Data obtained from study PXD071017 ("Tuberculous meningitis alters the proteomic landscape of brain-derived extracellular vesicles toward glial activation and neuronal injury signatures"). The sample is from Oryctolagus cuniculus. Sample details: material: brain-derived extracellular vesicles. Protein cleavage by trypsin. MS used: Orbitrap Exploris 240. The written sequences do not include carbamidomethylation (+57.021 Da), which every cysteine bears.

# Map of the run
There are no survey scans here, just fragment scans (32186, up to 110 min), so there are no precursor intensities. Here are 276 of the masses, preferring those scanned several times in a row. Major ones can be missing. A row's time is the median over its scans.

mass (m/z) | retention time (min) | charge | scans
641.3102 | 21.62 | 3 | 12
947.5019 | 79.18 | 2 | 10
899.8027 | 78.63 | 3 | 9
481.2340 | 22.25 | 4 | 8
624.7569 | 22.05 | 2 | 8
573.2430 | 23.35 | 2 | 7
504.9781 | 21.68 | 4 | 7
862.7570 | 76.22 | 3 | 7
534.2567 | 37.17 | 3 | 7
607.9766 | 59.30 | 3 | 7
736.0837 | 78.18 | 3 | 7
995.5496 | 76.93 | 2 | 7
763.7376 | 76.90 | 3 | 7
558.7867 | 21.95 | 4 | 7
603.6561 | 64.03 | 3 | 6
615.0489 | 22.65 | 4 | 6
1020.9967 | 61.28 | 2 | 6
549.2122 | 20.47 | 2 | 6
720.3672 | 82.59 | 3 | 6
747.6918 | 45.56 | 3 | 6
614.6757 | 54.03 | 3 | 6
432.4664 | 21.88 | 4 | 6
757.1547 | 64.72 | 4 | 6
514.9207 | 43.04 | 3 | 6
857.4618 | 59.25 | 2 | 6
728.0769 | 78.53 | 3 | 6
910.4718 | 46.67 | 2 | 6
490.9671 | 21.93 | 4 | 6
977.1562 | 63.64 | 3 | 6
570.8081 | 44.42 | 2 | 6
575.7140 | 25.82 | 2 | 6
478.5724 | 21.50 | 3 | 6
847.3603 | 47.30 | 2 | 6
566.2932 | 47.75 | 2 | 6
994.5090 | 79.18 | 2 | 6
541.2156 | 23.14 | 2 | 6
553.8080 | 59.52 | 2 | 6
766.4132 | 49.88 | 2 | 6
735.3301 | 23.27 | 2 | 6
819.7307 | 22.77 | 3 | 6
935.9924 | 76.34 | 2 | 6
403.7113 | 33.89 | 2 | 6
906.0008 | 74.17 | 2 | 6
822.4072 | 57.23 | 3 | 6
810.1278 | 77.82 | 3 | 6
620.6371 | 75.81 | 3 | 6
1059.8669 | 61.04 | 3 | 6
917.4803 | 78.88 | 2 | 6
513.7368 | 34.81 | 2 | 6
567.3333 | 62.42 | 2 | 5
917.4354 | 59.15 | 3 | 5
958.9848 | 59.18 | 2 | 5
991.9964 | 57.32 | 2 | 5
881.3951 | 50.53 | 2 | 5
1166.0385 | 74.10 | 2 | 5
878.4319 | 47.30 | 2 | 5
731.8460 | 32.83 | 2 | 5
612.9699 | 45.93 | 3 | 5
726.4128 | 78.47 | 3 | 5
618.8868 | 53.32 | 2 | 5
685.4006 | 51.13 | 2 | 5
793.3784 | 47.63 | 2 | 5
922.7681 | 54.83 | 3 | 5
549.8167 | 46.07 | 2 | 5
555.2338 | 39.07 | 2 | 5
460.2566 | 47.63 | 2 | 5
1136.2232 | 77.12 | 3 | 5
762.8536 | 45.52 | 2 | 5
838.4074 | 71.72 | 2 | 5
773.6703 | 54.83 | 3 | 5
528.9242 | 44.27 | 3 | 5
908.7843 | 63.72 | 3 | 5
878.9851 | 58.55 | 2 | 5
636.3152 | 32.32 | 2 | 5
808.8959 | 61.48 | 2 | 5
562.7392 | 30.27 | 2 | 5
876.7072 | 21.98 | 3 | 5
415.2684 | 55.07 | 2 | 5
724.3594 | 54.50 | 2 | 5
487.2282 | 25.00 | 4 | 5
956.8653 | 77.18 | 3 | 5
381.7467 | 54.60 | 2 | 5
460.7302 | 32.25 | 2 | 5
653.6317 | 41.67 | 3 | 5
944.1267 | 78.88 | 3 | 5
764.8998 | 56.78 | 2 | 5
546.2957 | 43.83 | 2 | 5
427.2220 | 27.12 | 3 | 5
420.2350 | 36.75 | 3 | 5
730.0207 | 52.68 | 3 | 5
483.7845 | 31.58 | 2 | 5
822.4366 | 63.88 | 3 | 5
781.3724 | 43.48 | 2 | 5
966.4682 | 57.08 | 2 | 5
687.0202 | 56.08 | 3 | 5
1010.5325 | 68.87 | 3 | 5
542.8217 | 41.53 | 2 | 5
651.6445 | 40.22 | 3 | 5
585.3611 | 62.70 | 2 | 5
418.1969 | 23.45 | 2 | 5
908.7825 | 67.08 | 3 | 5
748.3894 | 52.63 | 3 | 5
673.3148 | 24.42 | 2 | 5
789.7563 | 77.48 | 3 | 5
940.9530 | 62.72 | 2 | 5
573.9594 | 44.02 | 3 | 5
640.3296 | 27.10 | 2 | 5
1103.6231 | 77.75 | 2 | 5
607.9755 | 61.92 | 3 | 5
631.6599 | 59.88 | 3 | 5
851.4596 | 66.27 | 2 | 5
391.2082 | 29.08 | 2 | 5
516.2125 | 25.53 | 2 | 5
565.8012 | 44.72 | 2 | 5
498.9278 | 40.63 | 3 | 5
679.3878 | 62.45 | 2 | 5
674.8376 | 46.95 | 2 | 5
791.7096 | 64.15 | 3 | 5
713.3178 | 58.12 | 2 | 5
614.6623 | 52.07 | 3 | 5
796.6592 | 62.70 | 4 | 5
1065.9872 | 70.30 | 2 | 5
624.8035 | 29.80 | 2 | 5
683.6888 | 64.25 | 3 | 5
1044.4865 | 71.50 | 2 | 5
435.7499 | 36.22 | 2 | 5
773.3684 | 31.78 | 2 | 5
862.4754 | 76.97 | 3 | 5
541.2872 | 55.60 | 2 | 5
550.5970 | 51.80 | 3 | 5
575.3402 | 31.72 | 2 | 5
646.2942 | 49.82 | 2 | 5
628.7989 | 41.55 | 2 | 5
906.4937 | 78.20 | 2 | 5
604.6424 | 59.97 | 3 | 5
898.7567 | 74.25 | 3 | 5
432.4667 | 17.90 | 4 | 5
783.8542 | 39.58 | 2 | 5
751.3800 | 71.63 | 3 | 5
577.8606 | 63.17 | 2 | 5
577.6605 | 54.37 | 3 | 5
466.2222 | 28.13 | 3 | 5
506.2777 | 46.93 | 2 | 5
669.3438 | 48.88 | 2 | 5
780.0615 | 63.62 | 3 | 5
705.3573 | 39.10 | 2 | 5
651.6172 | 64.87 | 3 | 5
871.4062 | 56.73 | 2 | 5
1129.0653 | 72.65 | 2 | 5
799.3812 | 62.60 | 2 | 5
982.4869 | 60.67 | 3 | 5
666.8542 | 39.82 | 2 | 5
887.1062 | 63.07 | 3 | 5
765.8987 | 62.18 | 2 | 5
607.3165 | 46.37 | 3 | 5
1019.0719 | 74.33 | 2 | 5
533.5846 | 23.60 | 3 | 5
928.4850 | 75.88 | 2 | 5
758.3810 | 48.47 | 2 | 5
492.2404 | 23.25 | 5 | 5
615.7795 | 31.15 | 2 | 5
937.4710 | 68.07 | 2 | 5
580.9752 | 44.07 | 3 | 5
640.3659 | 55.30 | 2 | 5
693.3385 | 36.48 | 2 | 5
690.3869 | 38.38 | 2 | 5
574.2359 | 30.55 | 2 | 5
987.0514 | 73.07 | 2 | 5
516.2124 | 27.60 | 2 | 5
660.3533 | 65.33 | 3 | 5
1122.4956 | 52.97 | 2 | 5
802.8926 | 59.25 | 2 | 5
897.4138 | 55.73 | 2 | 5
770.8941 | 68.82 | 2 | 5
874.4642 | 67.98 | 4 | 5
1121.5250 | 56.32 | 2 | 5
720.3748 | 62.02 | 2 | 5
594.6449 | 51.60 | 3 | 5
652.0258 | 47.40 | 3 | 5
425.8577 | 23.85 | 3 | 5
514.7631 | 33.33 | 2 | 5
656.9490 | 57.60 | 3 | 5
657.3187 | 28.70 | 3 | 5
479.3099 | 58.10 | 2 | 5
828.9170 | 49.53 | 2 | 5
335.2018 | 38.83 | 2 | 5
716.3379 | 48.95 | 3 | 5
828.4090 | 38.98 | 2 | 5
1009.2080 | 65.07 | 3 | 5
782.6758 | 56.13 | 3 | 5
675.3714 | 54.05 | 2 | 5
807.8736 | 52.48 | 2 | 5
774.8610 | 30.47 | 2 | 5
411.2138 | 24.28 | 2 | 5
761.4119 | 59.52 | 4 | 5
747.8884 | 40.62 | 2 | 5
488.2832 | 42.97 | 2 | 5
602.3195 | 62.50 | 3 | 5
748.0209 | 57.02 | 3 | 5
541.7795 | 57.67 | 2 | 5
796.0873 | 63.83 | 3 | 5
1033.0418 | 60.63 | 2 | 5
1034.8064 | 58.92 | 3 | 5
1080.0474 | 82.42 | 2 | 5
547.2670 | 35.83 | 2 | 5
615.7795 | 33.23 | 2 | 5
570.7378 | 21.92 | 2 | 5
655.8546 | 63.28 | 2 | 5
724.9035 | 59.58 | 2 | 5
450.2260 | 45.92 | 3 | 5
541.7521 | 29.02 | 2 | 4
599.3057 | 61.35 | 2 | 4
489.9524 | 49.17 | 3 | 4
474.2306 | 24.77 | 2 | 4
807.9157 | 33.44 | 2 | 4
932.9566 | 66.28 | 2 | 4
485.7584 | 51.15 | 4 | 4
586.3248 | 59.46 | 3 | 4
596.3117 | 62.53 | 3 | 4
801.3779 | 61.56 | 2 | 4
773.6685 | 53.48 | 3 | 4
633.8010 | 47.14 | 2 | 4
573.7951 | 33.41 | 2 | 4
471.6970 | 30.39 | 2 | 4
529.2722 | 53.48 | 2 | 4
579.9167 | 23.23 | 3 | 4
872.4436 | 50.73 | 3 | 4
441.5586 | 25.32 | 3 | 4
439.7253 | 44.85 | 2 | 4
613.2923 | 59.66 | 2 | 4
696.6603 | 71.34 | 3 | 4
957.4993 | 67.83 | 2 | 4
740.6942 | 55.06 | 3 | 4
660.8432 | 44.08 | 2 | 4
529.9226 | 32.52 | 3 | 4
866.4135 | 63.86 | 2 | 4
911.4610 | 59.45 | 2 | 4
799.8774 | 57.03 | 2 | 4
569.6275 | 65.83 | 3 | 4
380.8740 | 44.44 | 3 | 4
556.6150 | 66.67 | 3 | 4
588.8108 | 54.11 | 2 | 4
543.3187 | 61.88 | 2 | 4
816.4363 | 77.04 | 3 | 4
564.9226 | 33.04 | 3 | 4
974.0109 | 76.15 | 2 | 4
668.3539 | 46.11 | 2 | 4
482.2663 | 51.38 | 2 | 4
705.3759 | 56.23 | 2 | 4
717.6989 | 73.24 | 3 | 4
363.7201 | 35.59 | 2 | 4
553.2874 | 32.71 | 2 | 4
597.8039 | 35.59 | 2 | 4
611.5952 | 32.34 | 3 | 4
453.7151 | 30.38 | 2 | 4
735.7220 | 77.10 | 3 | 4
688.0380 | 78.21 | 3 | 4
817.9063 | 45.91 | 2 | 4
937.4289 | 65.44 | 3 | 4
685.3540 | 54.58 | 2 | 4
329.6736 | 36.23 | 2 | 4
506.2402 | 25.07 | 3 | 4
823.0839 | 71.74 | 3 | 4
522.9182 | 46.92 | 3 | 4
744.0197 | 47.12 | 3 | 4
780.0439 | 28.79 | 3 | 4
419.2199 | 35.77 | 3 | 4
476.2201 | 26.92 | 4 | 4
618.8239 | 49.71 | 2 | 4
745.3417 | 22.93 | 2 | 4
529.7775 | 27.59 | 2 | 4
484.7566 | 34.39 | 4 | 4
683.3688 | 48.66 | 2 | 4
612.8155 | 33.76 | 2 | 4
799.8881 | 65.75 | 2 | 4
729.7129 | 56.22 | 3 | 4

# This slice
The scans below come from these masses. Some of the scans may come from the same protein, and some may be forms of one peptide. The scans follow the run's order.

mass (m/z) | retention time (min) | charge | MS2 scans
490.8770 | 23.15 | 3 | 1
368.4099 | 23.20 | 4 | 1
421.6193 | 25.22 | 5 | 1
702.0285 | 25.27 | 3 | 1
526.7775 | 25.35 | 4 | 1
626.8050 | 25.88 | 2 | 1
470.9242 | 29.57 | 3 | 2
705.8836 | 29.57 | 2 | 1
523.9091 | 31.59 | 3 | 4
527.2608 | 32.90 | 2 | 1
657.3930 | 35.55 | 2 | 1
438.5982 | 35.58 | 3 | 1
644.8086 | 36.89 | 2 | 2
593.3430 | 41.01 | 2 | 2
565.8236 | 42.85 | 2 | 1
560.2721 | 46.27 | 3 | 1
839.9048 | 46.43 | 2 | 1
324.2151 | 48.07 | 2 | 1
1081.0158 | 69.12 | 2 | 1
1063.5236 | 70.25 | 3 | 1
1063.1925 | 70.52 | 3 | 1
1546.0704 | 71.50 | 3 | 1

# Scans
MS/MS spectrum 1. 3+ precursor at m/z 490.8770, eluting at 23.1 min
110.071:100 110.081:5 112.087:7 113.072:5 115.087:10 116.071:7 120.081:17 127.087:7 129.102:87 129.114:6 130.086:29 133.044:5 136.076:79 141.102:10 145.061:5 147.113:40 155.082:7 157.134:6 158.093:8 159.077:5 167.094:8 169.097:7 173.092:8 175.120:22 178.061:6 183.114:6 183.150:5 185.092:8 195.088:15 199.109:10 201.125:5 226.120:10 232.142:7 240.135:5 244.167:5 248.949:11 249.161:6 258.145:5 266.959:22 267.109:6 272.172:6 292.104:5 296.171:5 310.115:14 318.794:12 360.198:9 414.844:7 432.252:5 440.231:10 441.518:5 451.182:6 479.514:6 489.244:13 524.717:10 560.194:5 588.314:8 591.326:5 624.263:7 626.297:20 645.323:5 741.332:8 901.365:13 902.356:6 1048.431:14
Identified fragments: y1+ +R 175.120, y2+ +G 232.142, y3+ +Q 360.198, y4+ +E 489.244, y5+ +H 626.297, y6+ +D 741.332, y7+ +C 901.365, y7++ 451.182, y8+ +F 1048.431, y8++ 524.717, y10+++ +GH 414.844, y1-NH3+ 158.093, a2+ 201.125, a3+ 258.145, internal DGH 310.115, internal HFCD 560.194, imm. H 110.071, imm. R-NH3 112.087, imm. F 120.081, imm. R 129.114, imm. C(cam) 133.044
Hits:
1. LDGHFCDHEQGR (99%)

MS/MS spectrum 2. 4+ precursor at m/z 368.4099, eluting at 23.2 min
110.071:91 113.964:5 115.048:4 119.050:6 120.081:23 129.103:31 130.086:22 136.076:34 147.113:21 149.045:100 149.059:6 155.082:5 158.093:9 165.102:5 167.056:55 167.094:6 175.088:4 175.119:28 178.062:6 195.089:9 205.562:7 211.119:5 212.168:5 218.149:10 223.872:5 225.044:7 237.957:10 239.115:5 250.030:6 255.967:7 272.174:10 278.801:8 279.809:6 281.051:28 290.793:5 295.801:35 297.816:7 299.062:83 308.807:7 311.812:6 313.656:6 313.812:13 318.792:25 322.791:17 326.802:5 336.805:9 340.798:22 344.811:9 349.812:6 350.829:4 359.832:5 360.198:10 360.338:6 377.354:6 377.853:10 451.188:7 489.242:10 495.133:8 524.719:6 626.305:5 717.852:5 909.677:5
Same neutral mass as scan 1, at another charge and at about the same time. The peaks in common include that scan's y1+, y3+, y4+, y5+, y7++ and y8++.
Identified fragments: y1+ +R 175.119, y3+ +QG 360.198, y4+ +E 489.242, y5+ +H 626.305, y5++ 313.656, y7++ +CD 451.188, y8++ +F 524.719, y1-NH3+ 158.093, imm. H 110.071, imm. F 120.081
Hits:
1. LDGHFCDHEQGR (99%)

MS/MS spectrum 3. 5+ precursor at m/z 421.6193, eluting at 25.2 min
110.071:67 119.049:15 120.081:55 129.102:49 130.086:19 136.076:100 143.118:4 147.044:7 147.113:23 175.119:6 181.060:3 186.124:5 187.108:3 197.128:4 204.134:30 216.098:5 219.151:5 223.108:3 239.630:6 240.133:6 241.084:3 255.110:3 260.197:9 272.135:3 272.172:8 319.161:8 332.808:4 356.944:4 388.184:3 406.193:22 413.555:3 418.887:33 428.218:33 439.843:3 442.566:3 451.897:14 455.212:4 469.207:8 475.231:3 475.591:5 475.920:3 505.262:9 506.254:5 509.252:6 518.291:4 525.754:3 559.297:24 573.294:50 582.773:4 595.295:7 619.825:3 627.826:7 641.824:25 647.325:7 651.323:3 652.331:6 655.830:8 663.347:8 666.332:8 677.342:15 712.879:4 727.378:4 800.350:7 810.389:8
Identified fragments: y1+ +K 147.113, y2+ +G 204.134, y3+ +D 319.161, y4+ +S 406.193, y5+ +V 505.262, y6+ +F 652.331, b2+ +DR 272.135, b8++ 475.231, b10++ +PV 573.294, b11++ +H 641.824, b11+++ 428.218, b12++ +A 677.342, b12+++ 451.897, y1-H2O+ 129.102, y1-NH3+ 130.086, y2-H2O+ 186.124, y2-NH3+ 187.108, y4-H2O+ 388.184, b2-NH3+ 255.110, internal PV 197.128, imm. H 110.071, imm. F 120.081
Hits:
1. DRPHEGTRPVHAVFVSDGK (99%)

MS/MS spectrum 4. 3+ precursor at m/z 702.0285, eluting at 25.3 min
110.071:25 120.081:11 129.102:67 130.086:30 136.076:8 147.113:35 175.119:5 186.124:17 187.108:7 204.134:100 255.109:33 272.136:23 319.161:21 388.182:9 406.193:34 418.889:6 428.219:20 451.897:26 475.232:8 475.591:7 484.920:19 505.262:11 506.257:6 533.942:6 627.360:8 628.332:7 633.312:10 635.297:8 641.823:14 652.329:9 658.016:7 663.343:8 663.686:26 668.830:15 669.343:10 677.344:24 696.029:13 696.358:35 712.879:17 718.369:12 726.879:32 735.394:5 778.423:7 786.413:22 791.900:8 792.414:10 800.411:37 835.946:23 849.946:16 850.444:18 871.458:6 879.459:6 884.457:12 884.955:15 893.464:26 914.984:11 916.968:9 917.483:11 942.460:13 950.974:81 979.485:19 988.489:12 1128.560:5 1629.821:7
Same neutral mass as scan 3, in a different charge state and at about the same time. Recurring here: that scan's b11++, b12++, y1+, y2+, y3+, y4+, y5+ and y6+.
Identified fragments: y1+ +K 147.113, y2+ +G 204.134, y3+ +D 319.161, y4+ +S 406.193, y5+ +V 505.262, y6+ +F 652.329, y14++ 735.394, y17++ +PHE 916.968, y18+++ +R 663.686, b2+ +DR 272.136, b8++ 475.232, b11++ +PVH 641.823, b12++ +A 677.344, b13++ +V 726.879, b14++ +F 800.411, b15++ +V 849.946, b16++ +S 893.464, b17++ +D 950.974, b18++ +G 979.485, y1-H2O+ 129.102, y1-NH3+ 130.086, y2-H2O+ 186.124, y2-NH3+ 187.108, y4-H2O+ 388.182, y9-NH3+ 942.460, b2-NH3+ 255.109, b10-NH3+ 1128.560, b11-NH3++ 633.312, b12-NH3++ 668.830, b13-NH3++ 718.369, b14-NH3++ 791.900, b16-H2O++ 884.457, b16-NH3++ 884.955, p-H2O+++ 696.029, p-NH3+++ 696.358, imm. H 110.071, imm. F 120.081, b15++ M+1 850.444
Hits:
1. DRPHEGTRPVHAVFVSDGK (99%)

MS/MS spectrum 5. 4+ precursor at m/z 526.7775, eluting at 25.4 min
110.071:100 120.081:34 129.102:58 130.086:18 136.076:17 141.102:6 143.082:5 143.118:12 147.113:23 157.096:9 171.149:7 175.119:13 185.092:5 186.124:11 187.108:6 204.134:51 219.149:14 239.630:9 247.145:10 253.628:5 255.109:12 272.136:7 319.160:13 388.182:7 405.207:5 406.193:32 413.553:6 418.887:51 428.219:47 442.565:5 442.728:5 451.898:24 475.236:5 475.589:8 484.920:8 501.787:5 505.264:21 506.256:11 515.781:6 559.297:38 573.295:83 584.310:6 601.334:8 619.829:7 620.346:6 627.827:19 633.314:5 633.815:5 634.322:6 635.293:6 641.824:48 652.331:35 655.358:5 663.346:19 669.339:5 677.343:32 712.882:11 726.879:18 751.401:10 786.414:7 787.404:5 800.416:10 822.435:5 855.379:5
Same neutral mass as scan 4, in a different charge state and at about the same time. Recurring here: scan 4's b13++, b14++, y1+, y2+, y3+, y4+, y5+ and y6+.
Identified fragments: y1+ +K 147.113, y2+ +G 204.134, y3+ +D 319.160, y4+ +S 406.193, y5+ +V 505.264, y6+ +F 652.331, y7+ +V 751.401, y8+ +A 822.435, b2+ +DR 272.136, b4++ +PH 253.628, b5+ +E 635.293, b8++ +GTR 475.236, b10++ +PV 573.295, b11++ +H 641.824, b11+++ 428.219, b12++ +A 677.343, b12+++ 451.898, b13++ +V 726.879, b13+++ 484.920, b14++ +F 800.416, b17+++ +VSD 634.322, y1-H2O+ 129.102, y1-NH3+ 130.086, y2-H2O+ 186.124, y2-NH3+ 187.108, y4-H2O+ 388.182, b2-NH3+ 255.109, b11-NH3++ 633.314, internal VF-CO 219.149, internal VF 247.145, imm. H 110.071, imm. F 120.081, b11-NH3++ M+1 633.815
Hits:
1. DRPHEGTRPVHAVFVSDGK (90%)

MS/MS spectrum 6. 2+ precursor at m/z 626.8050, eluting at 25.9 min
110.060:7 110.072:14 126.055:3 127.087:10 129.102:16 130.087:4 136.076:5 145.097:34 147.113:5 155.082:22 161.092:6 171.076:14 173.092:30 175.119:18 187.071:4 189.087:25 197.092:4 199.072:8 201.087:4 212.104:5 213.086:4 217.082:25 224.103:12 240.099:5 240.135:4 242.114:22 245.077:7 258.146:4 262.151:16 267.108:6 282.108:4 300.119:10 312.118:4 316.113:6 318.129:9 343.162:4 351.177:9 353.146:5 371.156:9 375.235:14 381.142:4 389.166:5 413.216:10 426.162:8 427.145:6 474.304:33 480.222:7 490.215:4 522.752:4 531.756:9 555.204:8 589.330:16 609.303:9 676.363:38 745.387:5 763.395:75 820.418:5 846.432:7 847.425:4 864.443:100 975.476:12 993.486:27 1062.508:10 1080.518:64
Identified fragments: y1+ +R 175.119, y2+ +S 262.151, y3+ +I 375.235, y4+ +V 474.304, y5+ +D 589.330, y6+ +S 676.363, y7+ +S 763.395, y8+ +T 864.443, y9+ +E 993.486, y10+ +S 1080.518, b2+ +AT 173.092, b4+ +SE 389.166, b5+ +T 490.215, y7-H2O+ 745.387, y8-H2O+ 846.432, y9-H2O+ 975.476, y10-H2O+ 1062.508, y10-H2O++ 531.756, b2-H2O+ 155.082, b3-H2O+ 242.114, b4-H2O+ 371.156, a2+ 145.097, internal TS-CO 161.092, internal TS-H2O 171.076, internal TS 189.087, internal SE-H2O 199.072, internal SE 217.082, internal TSE-H2O 300.119, internal TSE 318.129
Hits:
1. ATSETSSDVISR (99%)

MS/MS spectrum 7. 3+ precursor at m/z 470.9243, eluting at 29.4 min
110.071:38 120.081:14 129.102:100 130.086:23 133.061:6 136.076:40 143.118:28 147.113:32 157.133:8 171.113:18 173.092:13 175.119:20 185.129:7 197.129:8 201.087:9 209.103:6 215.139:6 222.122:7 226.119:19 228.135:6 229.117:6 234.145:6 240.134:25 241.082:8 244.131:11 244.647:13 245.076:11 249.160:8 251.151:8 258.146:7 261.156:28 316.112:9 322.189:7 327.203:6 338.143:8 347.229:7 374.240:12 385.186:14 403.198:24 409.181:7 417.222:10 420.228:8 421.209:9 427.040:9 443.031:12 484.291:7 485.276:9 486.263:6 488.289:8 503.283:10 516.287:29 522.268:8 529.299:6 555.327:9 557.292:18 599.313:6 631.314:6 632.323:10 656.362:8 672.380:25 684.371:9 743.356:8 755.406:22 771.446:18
Identified fragments: y1+ +K 147.113, y2+ +S 234.145, y3+ +L 347.229, y4+ +H 484.291, y5+ +A 555.327, y6+ +E 684.371, y7+ +A 755.406, b4+ 486.263, b5+ +A 557.292, b6+ +V 656.362, y1-H2O+ 129.102, y1-NH3+ 130.086, a5+ 529.299, internal DEA 316.112, internal AHL 322.189, internal AEAH 409.181, imm. H 110.071
Hits:
1. KLDEAVAEAHLSK (98%)
Likely co-fragmented peptide: AVVGVVAGGGR/2 at m/z 471.28, with b2+ 171.113, y1+ 175.119, b4+ 327.203, y5+ 417.222, y6+ 516.287, y8+ 672.380, y9+ 771.446

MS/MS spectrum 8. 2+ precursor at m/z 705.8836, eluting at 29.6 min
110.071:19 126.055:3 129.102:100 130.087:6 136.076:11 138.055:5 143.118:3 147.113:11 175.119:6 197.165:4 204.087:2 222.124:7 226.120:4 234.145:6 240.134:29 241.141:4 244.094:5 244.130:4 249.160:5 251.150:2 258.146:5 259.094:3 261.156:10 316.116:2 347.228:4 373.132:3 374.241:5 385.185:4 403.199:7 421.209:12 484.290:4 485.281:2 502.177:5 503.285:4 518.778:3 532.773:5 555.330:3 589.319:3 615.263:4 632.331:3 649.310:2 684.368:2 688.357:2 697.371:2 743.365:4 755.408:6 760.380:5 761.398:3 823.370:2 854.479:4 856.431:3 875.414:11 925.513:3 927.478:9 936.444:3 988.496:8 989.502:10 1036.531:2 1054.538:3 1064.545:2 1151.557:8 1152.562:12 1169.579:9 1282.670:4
Same neutral mass as scan 7, at another charge and at about the same time. Shared peaks include that scan's y1+, y2+, y3+, y4+, y5+, y6+ and y7+.
Identified fragments: y1+ +K 147.113, y2+ +S 234.145, y3+ +L 347.228, y4+ +H 484.290, y5+ +A 555.330, y6+ +E 684.368, y7+ +A 755.408, y8+ +V 854.479, y9+ +A 925.513, y10+ +E 1054.538, y11+ +D 1169.579, y12+ +L 1282.670, b8+ 856.431, b9+ +A 927.478, b10+ +H 1064.545, b10++ 532.773, b11++ +L 589.319, y1-H2O+ 129.102, y1-NH3+ 130.087, y10-H2O+ 1036.531, y10-H2O++ 518.778, y11-H2O+ 1151.557, y11-NH3+ 1152.562, p-NH3++ 697.371, internal DEA 316.116, imm. H 110.071
Hits:
1. KLDEAVAEAHLSK (99%)

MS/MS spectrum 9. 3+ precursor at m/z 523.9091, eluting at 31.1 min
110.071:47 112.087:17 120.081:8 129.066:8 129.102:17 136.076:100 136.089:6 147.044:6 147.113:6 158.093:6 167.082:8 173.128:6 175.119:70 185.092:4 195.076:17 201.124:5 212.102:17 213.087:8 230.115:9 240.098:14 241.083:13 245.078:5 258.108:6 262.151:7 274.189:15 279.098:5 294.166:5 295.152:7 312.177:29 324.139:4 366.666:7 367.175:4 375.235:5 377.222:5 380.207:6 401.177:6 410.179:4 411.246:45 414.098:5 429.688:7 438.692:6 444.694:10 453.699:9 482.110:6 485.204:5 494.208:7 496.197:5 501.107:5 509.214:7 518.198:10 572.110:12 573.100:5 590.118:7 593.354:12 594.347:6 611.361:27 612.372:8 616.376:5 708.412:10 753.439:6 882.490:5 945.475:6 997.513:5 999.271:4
Identified fragments: none
Hits: no reliable match

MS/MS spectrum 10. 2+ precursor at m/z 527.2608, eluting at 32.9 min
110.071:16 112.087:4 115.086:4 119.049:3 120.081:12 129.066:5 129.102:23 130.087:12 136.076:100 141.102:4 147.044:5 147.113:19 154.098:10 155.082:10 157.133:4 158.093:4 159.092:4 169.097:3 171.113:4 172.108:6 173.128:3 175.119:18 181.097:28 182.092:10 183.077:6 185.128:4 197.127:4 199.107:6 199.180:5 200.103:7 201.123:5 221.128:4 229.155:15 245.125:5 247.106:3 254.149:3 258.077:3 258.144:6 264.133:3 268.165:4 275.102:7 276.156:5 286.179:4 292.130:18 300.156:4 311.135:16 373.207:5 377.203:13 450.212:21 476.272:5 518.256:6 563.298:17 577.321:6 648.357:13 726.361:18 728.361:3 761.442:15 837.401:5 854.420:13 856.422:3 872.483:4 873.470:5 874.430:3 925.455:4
Identified fragments: y1+ +R 175.119, y4+ +GMS 450.212, y5+ +L 563.298, y6+ +Y 726.361, y7+ +Q 854.420, y8+ +A 925.455, b2+ +QA 200.103, y1-NH3+ 158.093, y2-NH3+ 245.125, y7-NH3+ 837.401, b2-H2O+ 182.092, b2-NH3+ 183.077, b3-NH3+ 311.135, a2+ 172.108, p-H2O++ 518.256, internal LG 171.113, imm. R-NH3 112.087, imm. Y 136.076
Hits:
1. QAQYLGMSR (99%)
Likely co-fragmented peptide: YQIATVTEK/2 at m/z 526.78, with y1+ 147.113, y2+ 276.156, b2+ 292.130, y3+ 377.203, y4+ 476.272, y5+ 577.321, y6+ 648.357, y7+ 761.442

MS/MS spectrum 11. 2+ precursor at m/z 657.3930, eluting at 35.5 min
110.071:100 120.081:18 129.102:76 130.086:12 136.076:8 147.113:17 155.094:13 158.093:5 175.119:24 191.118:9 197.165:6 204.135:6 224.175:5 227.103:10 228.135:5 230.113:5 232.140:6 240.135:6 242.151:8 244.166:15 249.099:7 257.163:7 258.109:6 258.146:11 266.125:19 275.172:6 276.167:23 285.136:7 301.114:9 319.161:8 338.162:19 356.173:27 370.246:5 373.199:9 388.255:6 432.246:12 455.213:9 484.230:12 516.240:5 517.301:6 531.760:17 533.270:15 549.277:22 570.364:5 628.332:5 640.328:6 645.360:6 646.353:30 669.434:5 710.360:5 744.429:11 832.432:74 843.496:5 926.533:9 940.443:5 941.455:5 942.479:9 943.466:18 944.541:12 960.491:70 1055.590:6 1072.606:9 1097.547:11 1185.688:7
Identified fragments: y1+ +K 147.113, y2+ +Q 275.172, y3+ +L 388.255, y4+ +E 517.301, y5+ +Q 645.360, y6+ +V 744.429, y7+ +V 843.496, y8+ +T 944.541, y9+ +Q 1072.606, y10+ +L 1185.688, b3+ +KLQ 370.246, b5+ +TV 570.364, b6+ +V 669.434, b8+ +QE 926.533, y1-H2O+ 129.102, y1-NH3+ 130.086, y2-H2O+ 257.163, y2-NH3+ 258.146, y5-NH3+ 628.332, y9-NH3+ 1055.590, b2-H2O+ 224.175
Hits:
1. KLQTVVQELQK (99%)

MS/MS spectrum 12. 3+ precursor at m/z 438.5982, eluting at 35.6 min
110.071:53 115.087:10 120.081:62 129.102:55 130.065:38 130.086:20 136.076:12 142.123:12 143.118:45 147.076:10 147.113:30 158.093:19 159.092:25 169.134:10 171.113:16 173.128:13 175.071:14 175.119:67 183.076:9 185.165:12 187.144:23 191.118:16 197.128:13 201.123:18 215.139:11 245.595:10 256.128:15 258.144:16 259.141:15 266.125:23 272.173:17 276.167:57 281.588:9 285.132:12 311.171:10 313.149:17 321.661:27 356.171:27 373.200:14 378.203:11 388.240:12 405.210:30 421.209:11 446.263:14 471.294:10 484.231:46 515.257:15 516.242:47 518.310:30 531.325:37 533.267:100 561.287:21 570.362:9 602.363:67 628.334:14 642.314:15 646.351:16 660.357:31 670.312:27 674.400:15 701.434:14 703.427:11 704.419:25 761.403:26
Identified fragments: y1+ +K 147.113, b4+ 471.294, b5+ +V 570.362, y1-H2O+ 129.102, y1-NH3+ 130.086, y2-NH3+ 258.144, y5-NH3+ 628.334
Hits:
1. KLQTVVQELQK (90%)
Likely co-fragmented peptide: LTVDGLEK/2 at m/z 437.75, with b2+ 215.139, y4+ 446.263, y5+ 561.287, y6+ 660.357, y7+ 761.403

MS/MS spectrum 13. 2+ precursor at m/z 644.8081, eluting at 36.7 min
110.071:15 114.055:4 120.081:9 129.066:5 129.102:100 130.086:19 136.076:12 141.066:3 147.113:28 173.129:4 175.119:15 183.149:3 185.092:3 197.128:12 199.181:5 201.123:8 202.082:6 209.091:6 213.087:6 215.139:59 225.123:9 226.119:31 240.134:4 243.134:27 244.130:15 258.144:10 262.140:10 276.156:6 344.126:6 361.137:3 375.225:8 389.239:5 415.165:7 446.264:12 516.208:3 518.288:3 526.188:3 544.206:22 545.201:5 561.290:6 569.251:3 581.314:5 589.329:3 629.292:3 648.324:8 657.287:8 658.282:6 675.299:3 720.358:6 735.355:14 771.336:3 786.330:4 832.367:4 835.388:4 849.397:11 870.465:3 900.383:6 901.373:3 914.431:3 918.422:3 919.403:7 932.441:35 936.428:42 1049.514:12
Identified fragments: y1+ +K 147.113, y2+ +E 276.156, y3+ +I 389.239, y4+ +E 518.288, y5+ +A 589.329, y6+ +M 720.358, y7+ +D 835.388, y8+ +P 932.441, b1+ +(ac)-A 114.055, b5+ 569.251, b7+ +MA 771.336, b8+ +E 900.383, y1-H2O+ 129.102, y1-NH3+ 130.086, y2-H2O+ 258.144, y8-H2O+ 914.431
Hits:
1. (ac)-ADKPDMAEIEK (99%)

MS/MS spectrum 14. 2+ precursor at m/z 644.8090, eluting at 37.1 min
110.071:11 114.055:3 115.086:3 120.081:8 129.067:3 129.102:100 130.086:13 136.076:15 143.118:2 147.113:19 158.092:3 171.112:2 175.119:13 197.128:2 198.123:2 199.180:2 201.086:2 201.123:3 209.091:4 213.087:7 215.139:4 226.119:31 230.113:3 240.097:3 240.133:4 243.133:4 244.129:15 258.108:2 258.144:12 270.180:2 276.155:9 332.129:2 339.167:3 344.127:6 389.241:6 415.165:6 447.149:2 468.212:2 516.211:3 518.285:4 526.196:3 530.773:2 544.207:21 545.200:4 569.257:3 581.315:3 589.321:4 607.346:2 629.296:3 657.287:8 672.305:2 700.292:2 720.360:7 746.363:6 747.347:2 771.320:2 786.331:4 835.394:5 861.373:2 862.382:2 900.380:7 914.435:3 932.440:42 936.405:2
The same precursor as scan 13 and at about the same time. Shared peaks include that scan's y1+, y2+, y3+, y4+, y5+, y6+, y7+ and y8+.
Identified fragments: y1+ +K 147.113, y2+ +E 276.155, y3+ +I 389.241, y4+ +E 518.285, y5+ +A 589.321, y6+ +M 720.360, y7+ +D 835.394, y8+ +P 932.440, y9++ +K 530.773, b1+ +(ac)-A 114.055, b5+ 569.257, b6+ +M 700.292, b8+ +AE 900.380, y1-H2O+ 129.102, y1-NH3+ 130.086, y2-H2O+ 258.144, y8-H2O+ 914.435, b3-H2O+ 339.167, a2+ 201.086, a6+ 672.305, internal MAE 332.129, internal PDM 344.127, internal PDMA 415.165, internal PDMAE 544.207, internal PDMAEI 657.287
Hits:
1. (ac)-ADKPDMAEIEK (99%)

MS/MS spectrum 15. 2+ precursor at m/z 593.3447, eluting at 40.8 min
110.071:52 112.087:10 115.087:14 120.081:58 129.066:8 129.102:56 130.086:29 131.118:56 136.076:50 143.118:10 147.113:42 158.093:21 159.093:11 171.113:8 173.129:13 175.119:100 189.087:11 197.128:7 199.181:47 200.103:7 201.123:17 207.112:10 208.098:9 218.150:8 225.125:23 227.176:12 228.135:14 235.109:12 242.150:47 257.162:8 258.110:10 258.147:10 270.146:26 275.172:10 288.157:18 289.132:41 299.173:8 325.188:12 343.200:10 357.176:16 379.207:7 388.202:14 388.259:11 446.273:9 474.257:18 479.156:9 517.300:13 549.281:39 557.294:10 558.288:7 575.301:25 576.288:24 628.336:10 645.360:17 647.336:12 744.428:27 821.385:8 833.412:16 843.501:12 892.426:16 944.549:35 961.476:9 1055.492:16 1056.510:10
Relative to scan 11, the neutral mass is about 128.10 Da lighter. The peaks in common include that scan's y1+, y2+, y3+, y4+, y5+, y6+, y7+ and y8+. Shifted by that mass: that scan's b3+ to 242.150 (b2+ here).
Identified fragments: y1+ +K 147.113, y2+ +Q 275.172, y3+ +L 388.259, y4+ +E 517.300, y5+ +Q 645.360, y6+ +V 744.428, y7+ +V 843.501, y8+ +T 944.549, b2+ +LQ 242.150, b3+ +T 343.200, y1-H2O+ 129.102, y1-NH3+ 130.086, y2-H2O+ 257.162, y2-NH3+ 258.147, y5-NH3+ 628.336, b2-NH3+ 225.125, b3-H2O+ 325.188, internal VQE 357.176
Hits:
1. LQTVVQELQK (99%)

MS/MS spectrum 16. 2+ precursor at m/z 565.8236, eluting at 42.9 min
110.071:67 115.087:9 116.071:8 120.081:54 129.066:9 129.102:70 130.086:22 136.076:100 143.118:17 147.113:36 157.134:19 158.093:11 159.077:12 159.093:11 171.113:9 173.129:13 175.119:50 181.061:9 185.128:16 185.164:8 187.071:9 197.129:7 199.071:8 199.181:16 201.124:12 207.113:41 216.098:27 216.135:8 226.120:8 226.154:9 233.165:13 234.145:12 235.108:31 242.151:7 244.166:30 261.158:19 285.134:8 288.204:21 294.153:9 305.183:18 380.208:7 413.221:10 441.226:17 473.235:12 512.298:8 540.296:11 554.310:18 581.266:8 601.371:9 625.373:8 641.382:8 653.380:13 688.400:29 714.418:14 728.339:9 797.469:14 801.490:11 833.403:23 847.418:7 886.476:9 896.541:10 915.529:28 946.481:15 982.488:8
Identified fragments: y1+ +K 147.113, y2+ +P 244.166, y5+ +HFL 641.382, y7+ +GV 797.469, y8+ +V 896.541, b2+ +YA 235.108, y1-H2O+ 129.102, y1-NH3+ 130.086, y2-H2O+ 226.154, a2+ 207.113, internal GVHF 441.226, imm. H 110.071, imm. F 120.081, imm. Y 136.076
Hits:
1. YAVGVHFLPK (99%)

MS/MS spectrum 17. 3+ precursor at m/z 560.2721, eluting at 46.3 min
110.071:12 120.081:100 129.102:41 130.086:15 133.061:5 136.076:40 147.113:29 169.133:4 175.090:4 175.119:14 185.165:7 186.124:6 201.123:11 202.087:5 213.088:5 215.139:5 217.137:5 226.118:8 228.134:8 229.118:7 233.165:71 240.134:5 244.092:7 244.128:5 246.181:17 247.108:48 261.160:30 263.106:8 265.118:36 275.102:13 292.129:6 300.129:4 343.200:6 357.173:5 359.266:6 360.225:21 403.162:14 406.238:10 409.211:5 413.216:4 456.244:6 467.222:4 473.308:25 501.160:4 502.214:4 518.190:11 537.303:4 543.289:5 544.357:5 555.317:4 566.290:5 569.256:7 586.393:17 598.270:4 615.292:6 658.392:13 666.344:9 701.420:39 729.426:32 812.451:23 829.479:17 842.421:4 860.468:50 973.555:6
Compared with scan 14, this peptide measures about 390.19 Da heavier. Recurring here: that scan's b5+ and y1+. Moved by the same mass: scan 14's y2+ to 666.344 (y5+ here).
Identified fragments: y1+ +K 147.113, y3+ +FD 409.211, y4+ +K 537.303, y5+ +E 666.344, b3+ +(ac)-ADK 357.173, b5+ +PD 569.256, y1-H2O+ 129.102, y1-NH3+ 130.086, y2-H2O+ 244.128, imm. F 120.081
Hits:
1. (ac)-ADKPDMAEIEKFDK (90%)

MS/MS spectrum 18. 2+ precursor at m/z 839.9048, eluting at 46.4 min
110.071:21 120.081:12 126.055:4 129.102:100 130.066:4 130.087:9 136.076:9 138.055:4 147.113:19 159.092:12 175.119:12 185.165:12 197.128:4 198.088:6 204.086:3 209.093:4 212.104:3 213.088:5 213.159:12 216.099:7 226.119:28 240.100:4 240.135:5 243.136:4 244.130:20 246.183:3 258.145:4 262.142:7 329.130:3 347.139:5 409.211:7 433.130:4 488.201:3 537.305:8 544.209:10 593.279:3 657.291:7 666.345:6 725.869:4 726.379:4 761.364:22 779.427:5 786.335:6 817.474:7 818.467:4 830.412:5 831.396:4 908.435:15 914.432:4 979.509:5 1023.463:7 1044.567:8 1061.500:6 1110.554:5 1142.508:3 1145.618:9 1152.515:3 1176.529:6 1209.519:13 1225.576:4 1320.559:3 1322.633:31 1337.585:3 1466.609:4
The same neutral mass as scan 17, at another charge and at about the same time. Shared peaks include that scan's y1+, y3+, y4+ and y5+.
Identified fragments: y1+ +K 147.113, y2+ +D 262.142, y3+ +F 409.211, y4+ +K 537.305, y5+ +E 666.345, y6+ +I 779.427, y8+ +AE 979.509, y9+ +M 1110.554, y10+ +D 1225.576, y11+ +P 1322.633, y12++ +K 725.869, b10+ 1142.508, y1-H2O+ 129.102, y1-NH3+ 130.087, y2-H2O+ 244.130, p-NH3++ 831.396, internal PDMAE 544.209, internal PDMAEI 657.291, imm. F 120.081
Hits:
1. (ac)-ADKPDMAEIEKFDK (99%)

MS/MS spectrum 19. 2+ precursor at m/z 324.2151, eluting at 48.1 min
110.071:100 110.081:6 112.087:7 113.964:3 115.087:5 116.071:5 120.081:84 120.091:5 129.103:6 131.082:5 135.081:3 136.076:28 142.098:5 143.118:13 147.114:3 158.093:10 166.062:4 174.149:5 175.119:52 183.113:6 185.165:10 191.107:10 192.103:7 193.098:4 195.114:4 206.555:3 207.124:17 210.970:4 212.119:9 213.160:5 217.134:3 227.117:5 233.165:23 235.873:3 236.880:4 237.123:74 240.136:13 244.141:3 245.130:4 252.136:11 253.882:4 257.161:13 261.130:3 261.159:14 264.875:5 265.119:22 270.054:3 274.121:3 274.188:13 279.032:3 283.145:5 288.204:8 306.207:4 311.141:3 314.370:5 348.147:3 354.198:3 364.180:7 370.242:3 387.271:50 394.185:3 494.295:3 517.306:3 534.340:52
Identified fragments: none
Hits: not identified

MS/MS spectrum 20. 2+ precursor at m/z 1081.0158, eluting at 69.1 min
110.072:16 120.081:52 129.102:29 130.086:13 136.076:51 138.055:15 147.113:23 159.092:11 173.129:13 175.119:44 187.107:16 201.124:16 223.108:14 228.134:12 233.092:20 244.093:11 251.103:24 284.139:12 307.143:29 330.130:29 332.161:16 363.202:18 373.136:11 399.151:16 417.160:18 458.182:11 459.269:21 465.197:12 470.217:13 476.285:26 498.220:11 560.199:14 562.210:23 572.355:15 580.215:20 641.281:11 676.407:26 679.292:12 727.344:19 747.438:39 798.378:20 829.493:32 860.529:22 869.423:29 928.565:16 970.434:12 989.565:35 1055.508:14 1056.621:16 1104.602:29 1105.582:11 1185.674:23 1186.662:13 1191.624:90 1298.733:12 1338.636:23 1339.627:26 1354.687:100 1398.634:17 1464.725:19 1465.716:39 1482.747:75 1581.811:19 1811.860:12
Identified fragments: y1+ +R 175.119, y3+ +TS 363.202, y4+ +L 476.285, y6+ +SI 676.407, y7+ +A 747.438, y8+ +I 860.529, y9+ +E 989.565, y10+ +D 1104.602, y11+ +S 1191.624, y12+ +Y 1354.687, y13+ +Q 1482.747, y14+ +V 1581.811, y16+ +DD 1811.860, b2+ +YS 251.103, b4+ +VD 465.197, b5+ +D 580.215, b6+ +V 679.292, b8+ +QY 970.434, y13-H2O+ 1464.725, y13-NH3+ 1465.716, b2-H2O+ 233.092, b3-H2O+ 332.161, b5-H2O+ 562.210, a2+ 223.108, internal SI-CO 173.129, internal SV 187.107, internal SI 201.124, internal VQ 228.134, internal VDD 330.130, internal SVDD 417.160, imm. Y 136.076
Hits:
1. YSVDDVQYSDEIASILTSR (99%)

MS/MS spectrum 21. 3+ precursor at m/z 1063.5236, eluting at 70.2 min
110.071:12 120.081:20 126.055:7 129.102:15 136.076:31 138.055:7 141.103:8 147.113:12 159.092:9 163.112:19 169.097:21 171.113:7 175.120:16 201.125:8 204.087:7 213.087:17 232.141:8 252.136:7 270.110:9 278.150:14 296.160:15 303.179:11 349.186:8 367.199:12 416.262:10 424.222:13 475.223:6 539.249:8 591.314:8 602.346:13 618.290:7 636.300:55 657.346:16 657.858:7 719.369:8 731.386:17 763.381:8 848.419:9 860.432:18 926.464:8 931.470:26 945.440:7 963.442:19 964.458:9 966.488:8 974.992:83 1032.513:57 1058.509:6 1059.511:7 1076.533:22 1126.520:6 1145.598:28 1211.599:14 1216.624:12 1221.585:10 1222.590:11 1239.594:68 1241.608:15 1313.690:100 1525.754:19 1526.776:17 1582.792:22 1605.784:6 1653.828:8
Identified fragments: y1+ +R 175.120, y2+ +G 232.141, y3+ +A 303.179, y4+ +L 416.262, y5+ +W 602.346, y6+ +E 731.386, y7+ +E 860.432, y8+ +A 931.470, y9+ +T 1032.513, y10+ +L 1145.598, y11+ +A 1216.624, y12+ +P 1313.690, y12++ 657.346, y14+ +PD 1525.754, y14++ 763.381, y15+ +G 1582.792, y16+ +A 1653.828, y18++ +PT 926.464, y19++ +P 974.992, b5+ 591.314, b5++ 296.160, b6+ +Q 719.369, b7+ +E 848.419, b8+ +D 963.442, b9+ +L 1076.533, b10+ +Y 1239.594, b14+ 1605.784, y19-NH3++ 966.488, b8-H2O+ 945.440, b9-H2O+ 1058.509, b9-NH3+ 1059.511, b10-H2O+ 1221.585, a10+ 1211.599, internal PA-CO 141.103, internal PA 169.097, internal PD 213.087, internal GPD 270.110, internal PPTA 367.199, internal PPTAG 424.222, internal PTAGPD 539.249, imm. F 120.081, imm. Y 136.076, imm. W 159.092, b10-H2O+ M+1 1222.590
Hits:
1. KSDLFQEDLYPPTAGPDPALTAEEWLAGR as its M+1 isotope (99%)

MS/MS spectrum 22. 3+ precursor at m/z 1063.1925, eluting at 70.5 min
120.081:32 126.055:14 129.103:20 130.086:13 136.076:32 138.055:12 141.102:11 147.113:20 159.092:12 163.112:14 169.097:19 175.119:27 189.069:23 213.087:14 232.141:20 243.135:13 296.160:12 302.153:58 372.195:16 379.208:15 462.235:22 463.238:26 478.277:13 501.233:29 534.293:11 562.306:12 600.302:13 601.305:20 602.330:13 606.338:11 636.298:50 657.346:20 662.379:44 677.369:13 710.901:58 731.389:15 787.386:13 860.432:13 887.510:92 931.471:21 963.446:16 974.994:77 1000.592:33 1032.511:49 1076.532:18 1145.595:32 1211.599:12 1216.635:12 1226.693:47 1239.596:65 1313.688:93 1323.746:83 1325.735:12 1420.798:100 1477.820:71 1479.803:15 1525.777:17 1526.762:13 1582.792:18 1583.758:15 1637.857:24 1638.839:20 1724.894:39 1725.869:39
Identified fragments: y1+ +R 175.119, y2+ +G 232.141, y6+ 731.389, y7+ +E 860.432, y8+ +A 931.471, y9+ +T 1032.511, y10+ +L 1145.595, y11+ +A 1216.635, y12+ +P 1313.688, y12++ 657.346, y14+ +PD 1525.777, y15+ +G 1582.792, y19++ 974.994, b5++ 296.160, b8+ +QED 963.446, b9+ +L 1076.532, b10+ +Y 1239.596, y11-NH3++ 600.302, a10+ 1211.599, imm. F 120.081, imm. Y 136.076, imm. W 159.092
Hits:
1. KSDLFQEDLYPPTAGPDPALTAEEWLAGR (99%)

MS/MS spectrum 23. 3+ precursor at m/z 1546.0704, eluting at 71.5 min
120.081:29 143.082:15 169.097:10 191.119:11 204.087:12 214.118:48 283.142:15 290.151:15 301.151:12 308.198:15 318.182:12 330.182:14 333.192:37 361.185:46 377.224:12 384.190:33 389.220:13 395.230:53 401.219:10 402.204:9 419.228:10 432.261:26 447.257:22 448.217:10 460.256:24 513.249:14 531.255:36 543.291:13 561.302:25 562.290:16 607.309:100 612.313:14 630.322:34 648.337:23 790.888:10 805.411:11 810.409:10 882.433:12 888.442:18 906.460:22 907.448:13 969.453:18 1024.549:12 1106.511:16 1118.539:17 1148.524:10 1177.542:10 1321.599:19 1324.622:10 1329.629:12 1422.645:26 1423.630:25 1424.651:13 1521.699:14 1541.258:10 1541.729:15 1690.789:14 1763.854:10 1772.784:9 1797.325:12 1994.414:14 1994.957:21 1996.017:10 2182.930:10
Identified fragments: none
Hits: unidentified

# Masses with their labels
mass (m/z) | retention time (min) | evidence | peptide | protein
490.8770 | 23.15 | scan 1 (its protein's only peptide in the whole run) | LDGHFCDHEQGR | ADAM11 (rests on one peptide)
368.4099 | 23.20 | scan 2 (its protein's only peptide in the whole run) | LDGHFCDHEQGR | ADAM11 (rests on one peptide)
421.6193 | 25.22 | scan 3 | DRPHEGTRPVHAVFVSDGK | CORO1A
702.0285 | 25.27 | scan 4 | DRPHEGTRPVHAVFVSDGK | CORO1A
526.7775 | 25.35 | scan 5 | DRPHEGTRPVHAVFVSDGK | CORO1A
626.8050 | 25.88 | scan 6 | ATSETSSDVISR | CORO1A
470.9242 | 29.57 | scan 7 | KLDEAVAEAHLSK | AHCY
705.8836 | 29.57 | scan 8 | KLDEAVAEAHLSK | AHCY
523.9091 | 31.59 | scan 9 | unassigned | -
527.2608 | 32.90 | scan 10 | QAQYLGMSR | AHCY
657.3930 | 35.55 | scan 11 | KLQTVVQELQK | CORO1A
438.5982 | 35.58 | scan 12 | KLQTVVQELQK | CORO1A
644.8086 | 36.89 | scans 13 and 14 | (ac)-ADKPDMAEIEK | TMSB4
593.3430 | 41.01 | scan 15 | LQTVVQELQK | CORO1A
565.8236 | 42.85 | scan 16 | YAVGVHFLPK | AHCY
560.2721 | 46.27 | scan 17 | (ac)-ADKPDMAEIEKFDK | TMSB4
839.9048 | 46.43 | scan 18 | (ac)-ADKPDMAEIEKFDK | TMSB4
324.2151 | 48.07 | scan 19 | unassigned | -
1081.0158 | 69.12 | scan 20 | YSVDDVQYSDEIASILTSR | PEPD
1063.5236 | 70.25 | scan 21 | KSDLFQEDLYPPTAGPDPALTAEEWLAGR as its M+1 isotope | CORO1A
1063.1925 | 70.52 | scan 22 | KSDLFQEDLYPPTAGPDPALTAEEWLAGR | CORO1A
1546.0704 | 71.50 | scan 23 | unassigned | -

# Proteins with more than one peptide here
- Scans 3, 4, 5, 6, 11, 12, 15, 21 and 22: 5 peptides of Coronin (CORO1A, G1TF67). These scans cover residues 199-217, 339-367, 401-412 and 419-429 of its 441 residues.
- Scans 7, 8, 10 and 16: 3 peptides of Adenosylhomocysteinase (AHCY, G1SVH0). These scans cover residues 483-505 and 517-525 of its 536 residues.
- Scans 13, 14, 17 and 18: 2 peptides of Thymosin beta-4 (TMSB4, P34032). These scans cover residues 2-15 of its 44 residues.